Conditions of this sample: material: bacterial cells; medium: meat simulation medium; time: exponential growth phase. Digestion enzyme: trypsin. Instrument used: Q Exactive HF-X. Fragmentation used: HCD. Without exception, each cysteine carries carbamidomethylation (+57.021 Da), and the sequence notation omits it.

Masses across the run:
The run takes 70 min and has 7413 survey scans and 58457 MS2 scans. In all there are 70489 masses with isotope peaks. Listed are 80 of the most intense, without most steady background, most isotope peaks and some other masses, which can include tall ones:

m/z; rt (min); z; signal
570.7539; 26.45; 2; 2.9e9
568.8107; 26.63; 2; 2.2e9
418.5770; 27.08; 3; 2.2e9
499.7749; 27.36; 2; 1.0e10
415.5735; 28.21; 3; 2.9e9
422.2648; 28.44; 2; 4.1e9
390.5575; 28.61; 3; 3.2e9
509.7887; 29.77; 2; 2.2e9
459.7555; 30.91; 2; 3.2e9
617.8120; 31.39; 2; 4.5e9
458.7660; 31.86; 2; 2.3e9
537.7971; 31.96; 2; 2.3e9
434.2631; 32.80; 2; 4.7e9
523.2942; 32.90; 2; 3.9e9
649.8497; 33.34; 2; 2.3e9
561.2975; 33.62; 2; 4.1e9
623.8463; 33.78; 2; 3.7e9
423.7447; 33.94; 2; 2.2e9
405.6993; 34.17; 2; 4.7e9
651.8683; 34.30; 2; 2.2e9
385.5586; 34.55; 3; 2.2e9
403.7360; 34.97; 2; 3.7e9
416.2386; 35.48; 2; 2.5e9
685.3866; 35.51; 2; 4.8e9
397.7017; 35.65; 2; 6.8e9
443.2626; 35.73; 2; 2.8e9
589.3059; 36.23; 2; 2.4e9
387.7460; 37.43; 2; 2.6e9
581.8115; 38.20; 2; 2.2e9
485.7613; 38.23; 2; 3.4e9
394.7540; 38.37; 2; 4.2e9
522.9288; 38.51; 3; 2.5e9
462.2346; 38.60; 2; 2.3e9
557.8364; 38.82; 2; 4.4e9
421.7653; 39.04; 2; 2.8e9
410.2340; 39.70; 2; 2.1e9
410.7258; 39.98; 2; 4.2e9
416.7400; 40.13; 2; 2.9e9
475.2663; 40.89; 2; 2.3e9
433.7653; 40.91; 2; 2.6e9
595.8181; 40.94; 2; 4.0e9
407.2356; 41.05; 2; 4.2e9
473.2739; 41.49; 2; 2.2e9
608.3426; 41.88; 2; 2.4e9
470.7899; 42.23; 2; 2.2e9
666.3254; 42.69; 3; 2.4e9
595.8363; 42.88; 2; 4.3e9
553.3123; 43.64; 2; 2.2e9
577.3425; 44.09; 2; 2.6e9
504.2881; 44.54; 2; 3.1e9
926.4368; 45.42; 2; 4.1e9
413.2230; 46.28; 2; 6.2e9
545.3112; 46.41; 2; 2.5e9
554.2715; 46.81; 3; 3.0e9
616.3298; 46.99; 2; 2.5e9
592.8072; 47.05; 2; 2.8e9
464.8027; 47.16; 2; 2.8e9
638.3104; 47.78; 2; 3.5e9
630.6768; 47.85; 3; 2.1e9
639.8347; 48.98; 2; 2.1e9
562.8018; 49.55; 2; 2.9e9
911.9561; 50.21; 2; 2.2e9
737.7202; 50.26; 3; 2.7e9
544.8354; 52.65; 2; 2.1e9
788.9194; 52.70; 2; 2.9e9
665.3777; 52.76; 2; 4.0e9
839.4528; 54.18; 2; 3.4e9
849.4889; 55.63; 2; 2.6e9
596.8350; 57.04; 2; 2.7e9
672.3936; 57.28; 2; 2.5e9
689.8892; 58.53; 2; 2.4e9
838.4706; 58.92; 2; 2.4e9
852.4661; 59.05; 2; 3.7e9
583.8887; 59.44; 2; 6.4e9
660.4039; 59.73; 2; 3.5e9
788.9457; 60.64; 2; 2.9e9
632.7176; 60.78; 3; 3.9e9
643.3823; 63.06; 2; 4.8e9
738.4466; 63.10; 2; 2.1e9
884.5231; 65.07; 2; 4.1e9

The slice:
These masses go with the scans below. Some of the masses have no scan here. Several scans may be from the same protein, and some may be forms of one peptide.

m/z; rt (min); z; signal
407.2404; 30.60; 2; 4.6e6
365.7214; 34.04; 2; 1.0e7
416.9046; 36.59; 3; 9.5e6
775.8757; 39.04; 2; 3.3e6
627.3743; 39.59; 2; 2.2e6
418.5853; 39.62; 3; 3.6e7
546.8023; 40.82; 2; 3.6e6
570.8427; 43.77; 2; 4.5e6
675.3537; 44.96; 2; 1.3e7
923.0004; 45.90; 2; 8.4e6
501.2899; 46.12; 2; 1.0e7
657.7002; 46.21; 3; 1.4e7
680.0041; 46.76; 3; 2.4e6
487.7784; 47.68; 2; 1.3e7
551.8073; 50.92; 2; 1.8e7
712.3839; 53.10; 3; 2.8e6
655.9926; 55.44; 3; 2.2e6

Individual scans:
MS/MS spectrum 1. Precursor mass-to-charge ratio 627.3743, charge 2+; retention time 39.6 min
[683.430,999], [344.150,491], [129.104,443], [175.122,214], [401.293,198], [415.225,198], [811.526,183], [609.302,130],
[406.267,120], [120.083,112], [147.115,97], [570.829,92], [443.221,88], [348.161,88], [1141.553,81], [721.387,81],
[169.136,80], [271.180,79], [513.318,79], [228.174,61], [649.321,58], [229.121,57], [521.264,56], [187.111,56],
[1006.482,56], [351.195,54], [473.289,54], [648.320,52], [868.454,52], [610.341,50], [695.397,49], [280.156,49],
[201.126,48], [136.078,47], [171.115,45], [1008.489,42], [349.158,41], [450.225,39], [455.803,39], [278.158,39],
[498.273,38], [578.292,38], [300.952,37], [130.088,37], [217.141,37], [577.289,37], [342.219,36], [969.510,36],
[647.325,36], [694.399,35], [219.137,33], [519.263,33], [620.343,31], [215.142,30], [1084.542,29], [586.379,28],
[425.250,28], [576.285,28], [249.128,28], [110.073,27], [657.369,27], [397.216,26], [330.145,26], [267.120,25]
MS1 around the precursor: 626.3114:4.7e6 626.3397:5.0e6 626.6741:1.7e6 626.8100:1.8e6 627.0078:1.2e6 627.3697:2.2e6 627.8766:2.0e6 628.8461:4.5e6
Possible identities: {"LDDVKPIGLGAR": "99%"}
From: Aminomethyltransferase (gcvT, A0A2X0S375)
Peaks accounted for:
175.122: y1
473.289: y5
586.379: y6
683.430: y7
342.219: y7^2
811.526: y8
406.267: y8^2
455.803: y9^2
513.318: y10^2
570.829: y11^2
229.121: b2
344.150: b3
443.221: b4
201.126: a2
415.225: a4
228.174: int. VK
Another precursor seems to contribute: IGDTFTVASSEK/2 at m/z 627.82, with y1 147.115, b2 171.115, y4 450.225, y5 521.264, y7 721.387, y8 868.454, y11 1141.553

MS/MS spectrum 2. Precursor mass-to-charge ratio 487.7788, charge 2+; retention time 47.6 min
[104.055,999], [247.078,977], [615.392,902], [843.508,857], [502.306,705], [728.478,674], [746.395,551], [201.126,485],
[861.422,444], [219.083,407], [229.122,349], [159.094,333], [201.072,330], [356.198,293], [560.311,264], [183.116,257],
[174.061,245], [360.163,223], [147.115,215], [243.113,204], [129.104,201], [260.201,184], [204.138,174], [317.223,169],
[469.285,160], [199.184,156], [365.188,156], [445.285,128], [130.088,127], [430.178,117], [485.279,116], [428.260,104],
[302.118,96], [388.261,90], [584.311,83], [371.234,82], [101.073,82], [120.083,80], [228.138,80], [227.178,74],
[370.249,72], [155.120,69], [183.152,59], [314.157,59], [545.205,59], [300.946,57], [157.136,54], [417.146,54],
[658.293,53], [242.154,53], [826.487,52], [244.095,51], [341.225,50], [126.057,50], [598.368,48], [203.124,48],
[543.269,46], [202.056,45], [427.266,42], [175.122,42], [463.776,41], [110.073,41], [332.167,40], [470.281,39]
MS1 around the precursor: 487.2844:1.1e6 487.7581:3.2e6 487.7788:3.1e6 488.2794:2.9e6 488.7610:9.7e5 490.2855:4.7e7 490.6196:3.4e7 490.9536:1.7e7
Possible identities: {"MDIINQLK": "99%"}
From: DNA repair protein RecN (recN, A0A1D2LNW0)
Peaks accounted for:
147.115: y1
260.201: y2
388.261: y3
502.306: y4
615.392: y5
728.478: y6
843.508: y7
247.078: b2
360.163: b3
129.104: y1-H2O
130.088: y1-NH3
370.249: y3-H2O
371.234: y3-NH3
485.279: y4-NH3
598.368: y5-NH3
826.487: y7-NH3
219.083: a2
332.167: a3
199.184: int. II-CO
227.178: int. II
228.138: int. IN
242.154: int. QL
243.113: int. NQ
341.225: int. IIN
356.198: int. INQ
469.285: int. IINQ
101.073: Q immonium
104.055: M immonium
Another precursor seems to contribute: LDWDQLGK/2 at m/z 487.76, with y2 204.138, b2 229.122, y3 317.223, y4 445.285, y5 560.311, b5 658.293, y6 746.395, y7 861.422

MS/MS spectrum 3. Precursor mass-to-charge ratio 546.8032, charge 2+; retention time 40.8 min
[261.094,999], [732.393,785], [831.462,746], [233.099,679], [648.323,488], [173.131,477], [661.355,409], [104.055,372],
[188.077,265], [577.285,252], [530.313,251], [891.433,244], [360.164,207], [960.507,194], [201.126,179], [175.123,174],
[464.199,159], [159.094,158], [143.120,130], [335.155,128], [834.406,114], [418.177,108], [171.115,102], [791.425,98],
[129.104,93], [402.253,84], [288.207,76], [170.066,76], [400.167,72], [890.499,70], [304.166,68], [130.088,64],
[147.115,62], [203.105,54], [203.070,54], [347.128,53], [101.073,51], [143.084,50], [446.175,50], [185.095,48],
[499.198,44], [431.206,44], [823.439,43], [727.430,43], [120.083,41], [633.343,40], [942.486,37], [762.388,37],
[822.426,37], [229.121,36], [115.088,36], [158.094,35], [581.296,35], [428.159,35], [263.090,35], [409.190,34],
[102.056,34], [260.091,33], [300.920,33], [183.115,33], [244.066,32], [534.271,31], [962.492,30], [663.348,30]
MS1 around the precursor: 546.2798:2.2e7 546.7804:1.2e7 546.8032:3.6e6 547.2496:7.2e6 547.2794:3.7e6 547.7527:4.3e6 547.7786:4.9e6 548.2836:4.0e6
Possible identities: {"TTVSELSLDK": "90%"}
From: DNA repair protein RecN (recN, A0A1D2LNW0)
Peaks accounted for:
147.115: y1
791.425: y7
890.499: y8
203.105: b2
831.462: b8
129.104: y1-H2O
130.088: y1-NH3
185.095: b2-H2O
102.056: E immonium
Another precursor seems to contribute: MEVAMQNIR/2 at m/z 546.28, with y1 175.123, b2 261.094, y2 288.207, b3 360.164, y3 402.253, b4 431.206, y4 530.313, y5 661.355, y6 732.393, y8 960.507

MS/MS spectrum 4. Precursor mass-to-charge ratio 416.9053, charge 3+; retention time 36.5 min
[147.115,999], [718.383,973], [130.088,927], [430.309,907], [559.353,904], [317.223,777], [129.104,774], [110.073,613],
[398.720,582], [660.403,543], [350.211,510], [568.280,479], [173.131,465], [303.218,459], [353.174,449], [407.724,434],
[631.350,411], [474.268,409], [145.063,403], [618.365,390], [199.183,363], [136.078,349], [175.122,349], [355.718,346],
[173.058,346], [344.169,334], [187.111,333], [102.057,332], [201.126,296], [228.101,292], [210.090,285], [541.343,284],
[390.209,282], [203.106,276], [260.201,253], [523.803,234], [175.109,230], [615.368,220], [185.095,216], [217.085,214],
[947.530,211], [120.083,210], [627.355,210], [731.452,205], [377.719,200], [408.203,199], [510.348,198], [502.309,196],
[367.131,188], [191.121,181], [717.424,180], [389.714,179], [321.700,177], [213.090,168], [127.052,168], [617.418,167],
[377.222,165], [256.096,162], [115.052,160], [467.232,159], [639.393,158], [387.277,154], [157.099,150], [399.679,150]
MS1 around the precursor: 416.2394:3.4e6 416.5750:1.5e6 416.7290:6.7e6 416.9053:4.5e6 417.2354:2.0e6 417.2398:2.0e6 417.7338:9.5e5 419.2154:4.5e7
Compared with scan 3, this peptide measures about 156.10 Da heavier. Recurring here: that scan's b2. Shifted by that mass: scan 3's y1 to 303.218 (y2 here), y7 to 947.530 (y8 here).
Possible identities: {"TTVSELSLDKR": "90%"}
From: DNA repair protein RecN (recN, A0A1D2LNW0)
Peaks accounted for:
175.122: y1
303.218: y2
618.365: y5
731.452: y6
947.530: y8
474.268: y8^2
523.803: y9^2
203.106: b2
185.095: b2-H2O
175.109: a2
102.057: E immonium

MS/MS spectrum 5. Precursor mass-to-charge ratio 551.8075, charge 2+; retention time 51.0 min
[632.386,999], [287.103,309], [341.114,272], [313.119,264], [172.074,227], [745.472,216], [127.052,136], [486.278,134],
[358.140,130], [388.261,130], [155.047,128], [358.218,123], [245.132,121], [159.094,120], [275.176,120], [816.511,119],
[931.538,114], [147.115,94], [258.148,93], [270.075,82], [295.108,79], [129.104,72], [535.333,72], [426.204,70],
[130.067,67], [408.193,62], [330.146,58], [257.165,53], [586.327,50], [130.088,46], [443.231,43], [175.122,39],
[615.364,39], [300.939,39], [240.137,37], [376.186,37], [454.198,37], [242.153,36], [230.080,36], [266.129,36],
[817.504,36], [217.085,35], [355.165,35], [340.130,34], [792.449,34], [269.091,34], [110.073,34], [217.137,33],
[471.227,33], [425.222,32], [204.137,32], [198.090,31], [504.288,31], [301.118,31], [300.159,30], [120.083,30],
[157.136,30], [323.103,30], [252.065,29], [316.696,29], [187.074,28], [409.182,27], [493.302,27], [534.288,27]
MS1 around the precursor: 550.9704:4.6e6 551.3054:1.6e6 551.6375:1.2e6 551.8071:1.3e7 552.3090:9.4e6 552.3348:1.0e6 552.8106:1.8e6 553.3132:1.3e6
Possible identities: {"GNDALPFLQK": "99%"}
From: Aminomethyltransferase (gcvT, A0A2X0S375)
Peaks accounted for:
147.115: y1
275.176: y2
388.261: y3
535.333: y4
632.386: y5
316.696: y5^2
745.472: y6
816.511: y7
931.538: y8
172.074: b2
287.103: b3
358.140: b4
471.227: b5
129.104: y1-H2O
130.088: y1-NH3
257.165: y2-H2O
258.148: y2-NH3
615.364: y5-NH3
155.047: b2-NH3
269.091: b3-H2O
270.075: b3-NH3
340.130: b4-H2O
341.114: b4-NH3
454.198: b5-NH3
330.146: a4
443.231: a5
187.074: int. DA
217.137: int. PF-CO
230.080: int. ND
242.153: int. LQ
245.132: int. PF
300.159: int. DAL
301.118: int. NDA
358.218: int. LPF
486.278: int. PFLQ
120.083: F immonium

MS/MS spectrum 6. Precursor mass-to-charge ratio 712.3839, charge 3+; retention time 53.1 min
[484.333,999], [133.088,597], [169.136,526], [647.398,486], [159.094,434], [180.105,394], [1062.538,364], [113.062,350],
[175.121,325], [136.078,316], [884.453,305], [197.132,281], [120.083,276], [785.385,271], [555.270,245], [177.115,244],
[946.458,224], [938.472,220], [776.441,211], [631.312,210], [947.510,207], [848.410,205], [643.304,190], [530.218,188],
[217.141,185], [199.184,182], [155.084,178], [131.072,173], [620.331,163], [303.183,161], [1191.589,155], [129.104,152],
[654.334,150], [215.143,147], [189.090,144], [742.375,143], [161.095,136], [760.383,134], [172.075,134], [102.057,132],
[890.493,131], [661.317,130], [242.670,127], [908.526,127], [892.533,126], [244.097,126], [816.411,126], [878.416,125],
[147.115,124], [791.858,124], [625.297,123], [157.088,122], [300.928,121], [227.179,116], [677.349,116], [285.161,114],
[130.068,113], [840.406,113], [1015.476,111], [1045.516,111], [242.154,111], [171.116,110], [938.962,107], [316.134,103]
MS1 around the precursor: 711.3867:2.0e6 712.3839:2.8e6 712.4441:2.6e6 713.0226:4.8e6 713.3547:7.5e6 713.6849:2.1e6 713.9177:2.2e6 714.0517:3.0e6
Possible identities: {"IGLQELQNGANIVMVHDGAR": "90%"}
From: 2-C-methyl-D-erythritol 4-phosphate cytidylyltransferase (ispD, A0A2X0S7J0)
Peaks accounted for:
175.121: y1
303.183: y3
555.270: y5
654.334: y6
785.385: y7
884.453: y8
620.331: y12^2
677.349: y13^2
171.116: b2
102.057: E immonium

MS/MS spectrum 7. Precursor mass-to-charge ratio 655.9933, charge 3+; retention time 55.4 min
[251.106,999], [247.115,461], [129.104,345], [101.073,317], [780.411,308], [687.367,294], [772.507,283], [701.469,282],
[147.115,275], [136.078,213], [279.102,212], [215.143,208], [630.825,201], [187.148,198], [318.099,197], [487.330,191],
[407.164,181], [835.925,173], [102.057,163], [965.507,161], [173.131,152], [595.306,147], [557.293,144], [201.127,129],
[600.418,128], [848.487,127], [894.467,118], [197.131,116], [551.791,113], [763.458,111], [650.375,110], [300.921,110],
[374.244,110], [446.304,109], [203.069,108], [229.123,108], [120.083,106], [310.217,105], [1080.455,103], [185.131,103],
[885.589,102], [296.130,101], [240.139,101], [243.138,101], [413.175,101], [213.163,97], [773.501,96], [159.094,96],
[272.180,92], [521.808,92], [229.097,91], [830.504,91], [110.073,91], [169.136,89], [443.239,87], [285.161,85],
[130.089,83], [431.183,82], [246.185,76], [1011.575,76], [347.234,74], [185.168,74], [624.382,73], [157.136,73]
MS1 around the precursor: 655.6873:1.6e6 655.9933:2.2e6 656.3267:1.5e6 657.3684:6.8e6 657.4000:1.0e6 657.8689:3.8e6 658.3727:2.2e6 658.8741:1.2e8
Possible identities: {"DYQWLASHADAFDVTVK": "99%"}
From: Aminomethyltransferase (gcvT, A0A2X0S375)
Peaks accounted for:
147.115: y1
246.185: y2
347.234: y3
446.304: y4
894.467: y8
965.507: y9
551.791: y10^2
595.306: y11^2
630.825: y12^2
687.367: y13^2
780.411: y14^2
279.102: b2
407.164: b3
129.104: y1-H2O
130.089: y1-NH3
215.143: y4-NH3^2
835.925: y15-NH3^2
251.106: a2
157.136: int. LA-CO
173.131: int. VT-CO
185.131: int. LA
201.127: int. VT
101.073: Q immonium
110.073: H immonium
120.083: F immonium
136.078: Y immonium
159.094: W immonium
Another precursor seems to contribute: EKEGYSQEELATILNLK/3 at m/z 655.69, with y3 374.244, y4 487.330, y5 600.418, y6 701.469, y7 772.507, y8 885.589

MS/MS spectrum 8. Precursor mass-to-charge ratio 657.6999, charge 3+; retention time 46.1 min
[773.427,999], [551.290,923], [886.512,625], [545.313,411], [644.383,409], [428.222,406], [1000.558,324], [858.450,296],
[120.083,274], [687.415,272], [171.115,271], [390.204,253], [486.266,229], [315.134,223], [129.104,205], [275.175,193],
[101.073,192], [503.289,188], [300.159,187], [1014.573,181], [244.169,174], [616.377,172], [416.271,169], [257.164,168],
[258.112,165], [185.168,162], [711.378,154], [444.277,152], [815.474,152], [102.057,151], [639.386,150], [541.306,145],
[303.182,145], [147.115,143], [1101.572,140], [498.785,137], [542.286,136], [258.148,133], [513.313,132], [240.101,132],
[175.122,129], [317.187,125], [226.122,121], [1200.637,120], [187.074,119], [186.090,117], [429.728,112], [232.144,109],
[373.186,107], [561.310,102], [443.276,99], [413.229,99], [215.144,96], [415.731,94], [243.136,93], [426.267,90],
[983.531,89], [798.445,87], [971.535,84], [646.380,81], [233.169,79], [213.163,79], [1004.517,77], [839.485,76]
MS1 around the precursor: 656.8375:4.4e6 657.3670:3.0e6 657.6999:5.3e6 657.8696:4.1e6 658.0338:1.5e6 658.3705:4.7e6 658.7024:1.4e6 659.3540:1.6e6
Possible identities: {"LDKEPQFIGQQALIDQK": "99%"}
From: Aminomethyltransferase (gcvT, A0A2X0S375)
Peaks accounted for:
147.115: y1
275.175: y2
390.204: y3
503.289: y4
616.377: y5
687.415: y6
815.474: y7
1000.558: y9
711.378: b6
858.450: b7
429.728: b7^2
971.535: b8
486.266: b8^2
129.104: y1-H2O
257.164: y2-H2O
258.148: y2-NH3
798.445: y7-NH3
983.531: y9-NH3
101.073: Q immonium
102.057: E immonium
120.083: F immonium
Another precursor seems to contribute: LGEQIEVEIQR/2 at m/z 657.37, with b2 171.115, y1 175.122, b3 300.159, y2 303.182, y3 416.271, b4 428.222, b5 541.306, y4 545.313, y5 644.383, y6 773.427, y7 886.512, y8 1014.573, y10 1200.637

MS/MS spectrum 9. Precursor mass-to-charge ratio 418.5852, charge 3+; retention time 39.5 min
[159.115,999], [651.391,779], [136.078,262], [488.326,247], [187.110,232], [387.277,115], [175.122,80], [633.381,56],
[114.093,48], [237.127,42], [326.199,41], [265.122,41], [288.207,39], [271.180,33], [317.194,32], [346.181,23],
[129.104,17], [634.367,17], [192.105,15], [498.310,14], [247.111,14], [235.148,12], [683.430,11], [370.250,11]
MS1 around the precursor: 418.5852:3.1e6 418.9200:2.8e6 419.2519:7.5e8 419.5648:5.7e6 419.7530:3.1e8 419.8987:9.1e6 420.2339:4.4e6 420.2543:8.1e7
Possible identities: {"LDDVKPIGLGAR": "60%"}
From: Aminomethyltransferase (gcvT, A0A2X0S375), if the peptide is right
Peaks accounted for:
175.122: y1
683.430: y7

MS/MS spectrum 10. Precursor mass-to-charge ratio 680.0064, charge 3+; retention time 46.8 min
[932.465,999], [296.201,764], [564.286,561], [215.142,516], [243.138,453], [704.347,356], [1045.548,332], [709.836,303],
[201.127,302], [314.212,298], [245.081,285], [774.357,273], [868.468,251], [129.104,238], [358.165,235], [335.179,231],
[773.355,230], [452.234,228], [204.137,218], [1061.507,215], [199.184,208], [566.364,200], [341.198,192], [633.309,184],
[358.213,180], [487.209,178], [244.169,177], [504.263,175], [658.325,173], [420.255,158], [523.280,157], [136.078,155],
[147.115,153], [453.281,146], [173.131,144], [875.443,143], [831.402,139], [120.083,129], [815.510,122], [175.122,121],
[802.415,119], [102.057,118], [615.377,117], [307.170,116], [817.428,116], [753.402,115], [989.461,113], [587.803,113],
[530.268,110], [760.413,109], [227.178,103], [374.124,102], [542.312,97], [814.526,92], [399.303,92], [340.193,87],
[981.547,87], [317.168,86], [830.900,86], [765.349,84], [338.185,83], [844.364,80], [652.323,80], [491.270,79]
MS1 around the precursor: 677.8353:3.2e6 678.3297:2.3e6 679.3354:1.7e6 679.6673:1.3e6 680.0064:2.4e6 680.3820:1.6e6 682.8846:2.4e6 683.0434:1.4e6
Possible identities: no reliable match

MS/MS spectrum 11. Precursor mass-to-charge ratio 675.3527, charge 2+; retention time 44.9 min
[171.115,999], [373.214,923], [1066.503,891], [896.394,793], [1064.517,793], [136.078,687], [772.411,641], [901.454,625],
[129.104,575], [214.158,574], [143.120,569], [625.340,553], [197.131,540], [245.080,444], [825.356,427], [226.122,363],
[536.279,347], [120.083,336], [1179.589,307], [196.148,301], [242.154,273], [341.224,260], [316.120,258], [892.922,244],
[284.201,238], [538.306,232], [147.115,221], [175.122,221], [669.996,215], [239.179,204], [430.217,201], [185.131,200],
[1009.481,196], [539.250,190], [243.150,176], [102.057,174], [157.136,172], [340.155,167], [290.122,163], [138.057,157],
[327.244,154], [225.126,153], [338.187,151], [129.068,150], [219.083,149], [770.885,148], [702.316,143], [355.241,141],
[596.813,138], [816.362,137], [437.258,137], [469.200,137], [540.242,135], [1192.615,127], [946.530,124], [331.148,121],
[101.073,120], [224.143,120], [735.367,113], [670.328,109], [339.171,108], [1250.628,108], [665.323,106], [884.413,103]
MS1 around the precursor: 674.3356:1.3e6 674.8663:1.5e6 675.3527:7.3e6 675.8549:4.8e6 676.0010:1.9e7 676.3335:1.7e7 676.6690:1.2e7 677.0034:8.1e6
Possible identities: {"VALGLACEYPEK": "99%"}
From: Putative 2-succinyl-6-hydroxy-2,4-cyclohexadiene-1-carboxylate synthase (menH, A0A291BZY6)
Peaks accounted for:
147.115: y1
373.214: y3
536.279: y4
665.323: y5
825.356: y6
896.394: y7
1009.481: y8
1066.503: y9
1179.589: y10
1250.628: y11
171.115: b2
284.201: b3
341.224: b4
129.104: y1-H2O
143.120: a2
355.241: int. ALGL
102.057: E immonium
136.078: Y immonium
Another precursor seems to contribute: QIDEAYNKYEFSTVYR/3 at m/z 676.00, with y1 175.122, b2 242.154, y2 338.187, y3 437.258, y4 538.306, y5 625.340, y6 772.411, y7 901.454, y8 1064.517, y9 1192.615

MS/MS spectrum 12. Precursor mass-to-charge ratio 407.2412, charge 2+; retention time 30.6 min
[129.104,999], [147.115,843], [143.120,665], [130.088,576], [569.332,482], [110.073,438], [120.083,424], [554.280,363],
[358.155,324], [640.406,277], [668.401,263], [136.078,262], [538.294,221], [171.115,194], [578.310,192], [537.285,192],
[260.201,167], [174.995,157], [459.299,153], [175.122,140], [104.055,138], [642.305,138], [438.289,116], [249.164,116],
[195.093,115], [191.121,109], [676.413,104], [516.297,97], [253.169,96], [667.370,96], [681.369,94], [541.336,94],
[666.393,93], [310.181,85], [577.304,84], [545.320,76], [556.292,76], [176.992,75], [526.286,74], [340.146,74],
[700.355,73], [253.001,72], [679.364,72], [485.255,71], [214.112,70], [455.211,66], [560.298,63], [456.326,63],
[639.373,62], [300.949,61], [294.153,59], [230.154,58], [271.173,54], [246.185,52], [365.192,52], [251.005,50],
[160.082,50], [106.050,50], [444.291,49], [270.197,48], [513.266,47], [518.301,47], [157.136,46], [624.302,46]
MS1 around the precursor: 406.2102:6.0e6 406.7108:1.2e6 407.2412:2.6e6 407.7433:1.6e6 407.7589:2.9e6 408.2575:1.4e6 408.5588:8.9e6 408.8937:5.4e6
Possible identities: {"HGYPVLK": "98%"}
From: Aminomethyltransferase (gcvT, A0A2X0S375)
Peaks accounted for:
147.115: y1
260.201: y2
456.326: y4
676.413: y6
195.093: b2
358.155: b3
455.211: b4
554.280: b5
667.370: b6
129.104: y1-H2O
130.088: y1-NH3
340.146: b3-H2O
526.286: a5
639.373: a6
110.073: H immonium
136.078: Y immonium

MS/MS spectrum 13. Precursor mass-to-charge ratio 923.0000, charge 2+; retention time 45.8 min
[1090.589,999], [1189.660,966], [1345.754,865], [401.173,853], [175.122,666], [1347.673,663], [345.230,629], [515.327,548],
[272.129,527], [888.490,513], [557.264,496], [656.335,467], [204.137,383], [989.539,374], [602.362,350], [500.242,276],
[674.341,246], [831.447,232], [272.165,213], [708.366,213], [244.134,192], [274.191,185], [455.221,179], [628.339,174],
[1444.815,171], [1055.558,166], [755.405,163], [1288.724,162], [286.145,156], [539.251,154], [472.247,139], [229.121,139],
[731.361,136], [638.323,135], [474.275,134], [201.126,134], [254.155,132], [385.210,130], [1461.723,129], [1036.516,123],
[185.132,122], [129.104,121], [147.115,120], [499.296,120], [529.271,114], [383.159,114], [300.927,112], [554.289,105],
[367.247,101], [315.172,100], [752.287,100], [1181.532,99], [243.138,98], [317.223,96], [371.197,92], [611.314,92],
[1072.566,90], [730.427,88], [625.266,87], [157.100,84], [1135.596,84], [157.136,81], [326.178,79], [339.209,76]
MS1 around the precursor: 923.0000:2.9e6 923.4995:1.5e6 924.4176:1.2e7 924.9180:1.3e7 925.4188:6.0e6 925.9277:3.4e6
Possible identities: {"DGVEVGVVTTGTQSPTLGK": "99%"}
From: Aminomethyltransferase (gcvT, A0A2X0S375)
Peaks accounted for:
147.115: y1
204.137: y2
317.223: y3
515.327: y5
602.362: y6
730.427: y7
888.490: y9
989.539: y10
1090.589: y11
1189.660: y12
1288.724: y13
1345.754: y14
1444.815: y15
272.129: b3
401.173: b4
500.242: b5
557.264: b6
656.335: b7
755.405: b8
129.104: y1-H2O
383.159: b4-H2O
539.251: b6-H2O
638.323: b7-H2O
244.134: a3
472.247: a5
529.271: a6
628.339: a7
157.100: int. GV
201.126: int. VT
229.121: int. VE
286.145: int. GVE
Another precursor seems to contribute: ALSLNPDVDTASRPFDK/2 at m/z 923.49, with b2 185.132, b3 272.165, b5 499.296, y9 1036.516, y10 1135.596, y12 1347.673, y13 1461.723

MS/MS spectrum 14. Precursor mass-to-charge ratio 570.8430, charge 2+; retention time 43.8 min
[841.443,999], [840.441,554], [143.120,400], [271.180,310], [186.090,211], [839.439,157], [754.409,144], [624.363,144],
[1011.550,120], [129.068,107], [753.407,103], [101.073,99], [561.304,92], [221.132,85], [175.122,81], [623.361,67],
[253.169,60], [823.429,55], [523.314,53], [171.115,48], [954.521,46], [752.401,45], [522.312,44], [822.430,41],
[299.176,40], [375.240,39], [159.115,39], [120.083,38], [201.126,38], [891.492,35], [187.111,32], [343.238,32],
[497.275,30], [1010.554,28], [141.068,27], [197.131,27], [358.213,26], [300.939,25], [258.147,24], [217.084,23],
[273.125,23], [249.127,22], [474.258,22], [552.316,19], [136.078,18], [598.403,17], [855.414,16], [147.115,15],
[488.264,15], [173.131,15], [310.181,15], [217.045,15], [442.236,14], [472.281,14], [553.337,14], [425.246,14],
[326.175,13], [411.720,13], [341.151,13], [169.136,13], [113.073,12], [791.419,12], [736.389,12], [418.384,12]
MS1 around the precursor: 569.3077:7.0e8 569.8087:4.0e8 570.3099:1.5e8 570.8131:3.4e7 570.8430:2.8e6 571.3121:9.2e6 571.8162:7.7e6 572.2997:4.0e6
Possible identities: no peptide assigned

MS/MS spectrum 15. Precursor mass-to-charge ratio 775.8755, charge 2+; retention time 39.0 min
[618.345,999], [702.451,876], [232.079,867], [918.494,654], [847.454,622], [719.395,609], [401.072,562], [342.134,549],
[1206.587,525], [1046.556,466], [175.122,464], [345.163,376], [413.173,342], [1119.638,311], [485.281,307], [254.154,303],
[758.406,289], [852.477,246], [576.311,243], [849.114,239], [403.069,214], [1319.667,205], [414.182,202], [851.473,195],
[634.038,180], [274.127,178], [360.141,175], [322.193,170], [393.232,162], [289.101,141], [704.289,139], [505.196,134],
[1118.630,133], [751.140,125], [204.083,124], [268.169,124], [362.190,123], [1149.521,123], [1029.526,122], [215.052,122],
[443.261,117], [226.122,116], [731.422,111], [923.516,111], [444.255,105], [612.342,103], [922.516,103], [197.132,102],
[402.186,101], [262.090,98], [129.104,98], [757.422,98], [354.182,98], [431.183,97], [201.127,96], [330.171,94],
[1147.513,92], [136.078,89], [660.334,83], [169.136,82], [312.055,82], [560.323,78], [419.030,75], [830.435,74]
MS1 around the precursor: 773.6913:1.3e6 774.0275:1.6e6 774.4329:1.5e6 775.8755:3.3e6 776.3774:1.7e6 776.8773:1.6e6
Possible identities: {"ACLCQAQTPQAFR": "99%"}
From: 2-C-methyl-D-erythritol 4-phosphate cytidylyltransferase (ispD, A0A2X0S7J0)
Peaks accounted for:
175.122: y1
322.193: y2
393.232: y3
618.345: y5
719.395: y6
847.454: y7
918.494: y8
1046.556: y9
1206.587: y10
1319.667: y11
660.334: y11^2
232.079: b2
345.163: b3
505.196: b4
704.289: b6
830.435: y7-NH3
1029.526: y9-NH3
204.083: a2
226.122: int. PQ
274.127: int. CL
289.101: int. CQ
360.141: int. CQA
402.186: int. LCQ

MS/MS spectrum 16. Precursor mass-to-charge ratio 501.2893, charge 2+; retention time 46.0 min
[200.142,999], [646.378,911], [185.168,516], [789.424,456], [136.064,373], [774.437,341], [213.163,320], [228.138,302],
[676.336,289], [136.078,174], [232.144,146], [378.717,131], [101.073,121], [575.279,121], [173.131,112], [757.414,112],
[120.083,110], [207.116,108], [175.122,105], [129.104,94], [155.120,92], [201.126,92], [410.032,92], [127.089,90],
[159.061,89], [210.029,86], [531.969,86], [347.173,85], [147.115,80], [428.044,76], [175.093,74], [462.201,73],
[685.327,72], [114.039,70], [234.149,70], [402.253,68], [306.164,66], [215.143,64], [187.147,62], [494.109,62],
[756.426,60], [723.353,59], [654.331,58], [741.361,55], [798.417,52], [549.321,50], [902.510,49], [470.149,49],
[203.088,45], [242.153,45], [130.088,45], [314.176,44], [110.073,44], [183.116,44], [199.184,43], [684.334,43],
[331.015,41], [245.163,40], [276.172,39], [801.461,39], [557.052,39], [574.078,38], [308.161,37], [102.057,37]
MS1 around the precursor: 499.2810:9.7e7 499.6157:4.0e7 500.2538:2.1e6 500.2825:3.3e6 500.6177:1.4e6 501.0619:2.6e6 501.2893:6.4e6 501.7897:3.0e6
Possible identities: {"VLLTLDDGR": "90%"}
From: 2-C-methyl-D-erythritol 4-phosphate cytidylyltransferase (ispD, A0A2X0S7J0)
Peaks accounted for:
175.122: y1
232.144: y2
347.173: y3
462.201: y4
676.336: y6
789.424: y7
902.510: y8
213.163: b2
185.168: a2

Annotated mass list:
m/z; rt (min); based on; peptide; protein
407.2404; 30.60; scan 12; HGYPVLK; gcvT
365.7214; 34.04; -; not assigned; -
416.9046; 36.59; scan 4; TTVSELSLDKR; recN
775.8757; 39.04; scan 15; ACLCQAQTPQAFR; ispD
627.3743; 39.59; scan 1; LDDVKPIGLGAR; gcvT
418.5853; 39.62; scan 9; LDDVKPIGLGAR (uncertain); gcvT, if the peptide is right
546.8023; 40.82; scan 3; TTVSELSLDK; recN
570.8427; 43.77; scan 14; not assigned; -
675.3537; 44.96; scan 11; VALGLACEYPEK; menH
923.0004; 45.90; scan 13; DGVEVGVVTTGTQSPTLGK; gcvT
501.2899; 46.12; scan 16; VLLTLDDGR; ispD
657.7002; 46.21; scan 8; LDKEPQFIGQQALIDQK; gcvT
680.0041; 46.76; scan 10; not assigned; -
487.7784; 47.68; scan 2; MDIINQLK; recN
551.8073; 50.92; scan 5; GNDALPFLQK; gcvT
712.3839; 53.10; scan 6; IGLQELQNGANIVMVHDGAR; ispD
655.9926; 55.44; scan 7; DYQWLASHADAFDVTVK; gcvT

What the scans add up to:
- Scans 1, 5, 7, 8, 12 and 13: 6 peptides of Aminomethyltransferase (gcvT, A0A2X0S375). These scans cover residues 61-70, 122-138, 217-228, 261-277 and 298-323 of its 363 residues. Scan 9 may belong here too.
- Scans 2, 3 and 4: 3 peptides of DNA repair protein RecN (recN, A0A1D2LNW0). These scans cover residues 306-313 and 515-525 of its 560 residues.
- Scans 6, 15 and 16: 3 peptides of 2-C-methyl-D-erythritol 4-phosphate cytidylyltransferase (ispD, A0A2X0S7J0). These scans cover residues 24-32, 91-110 and 156-168 of its 232 residues.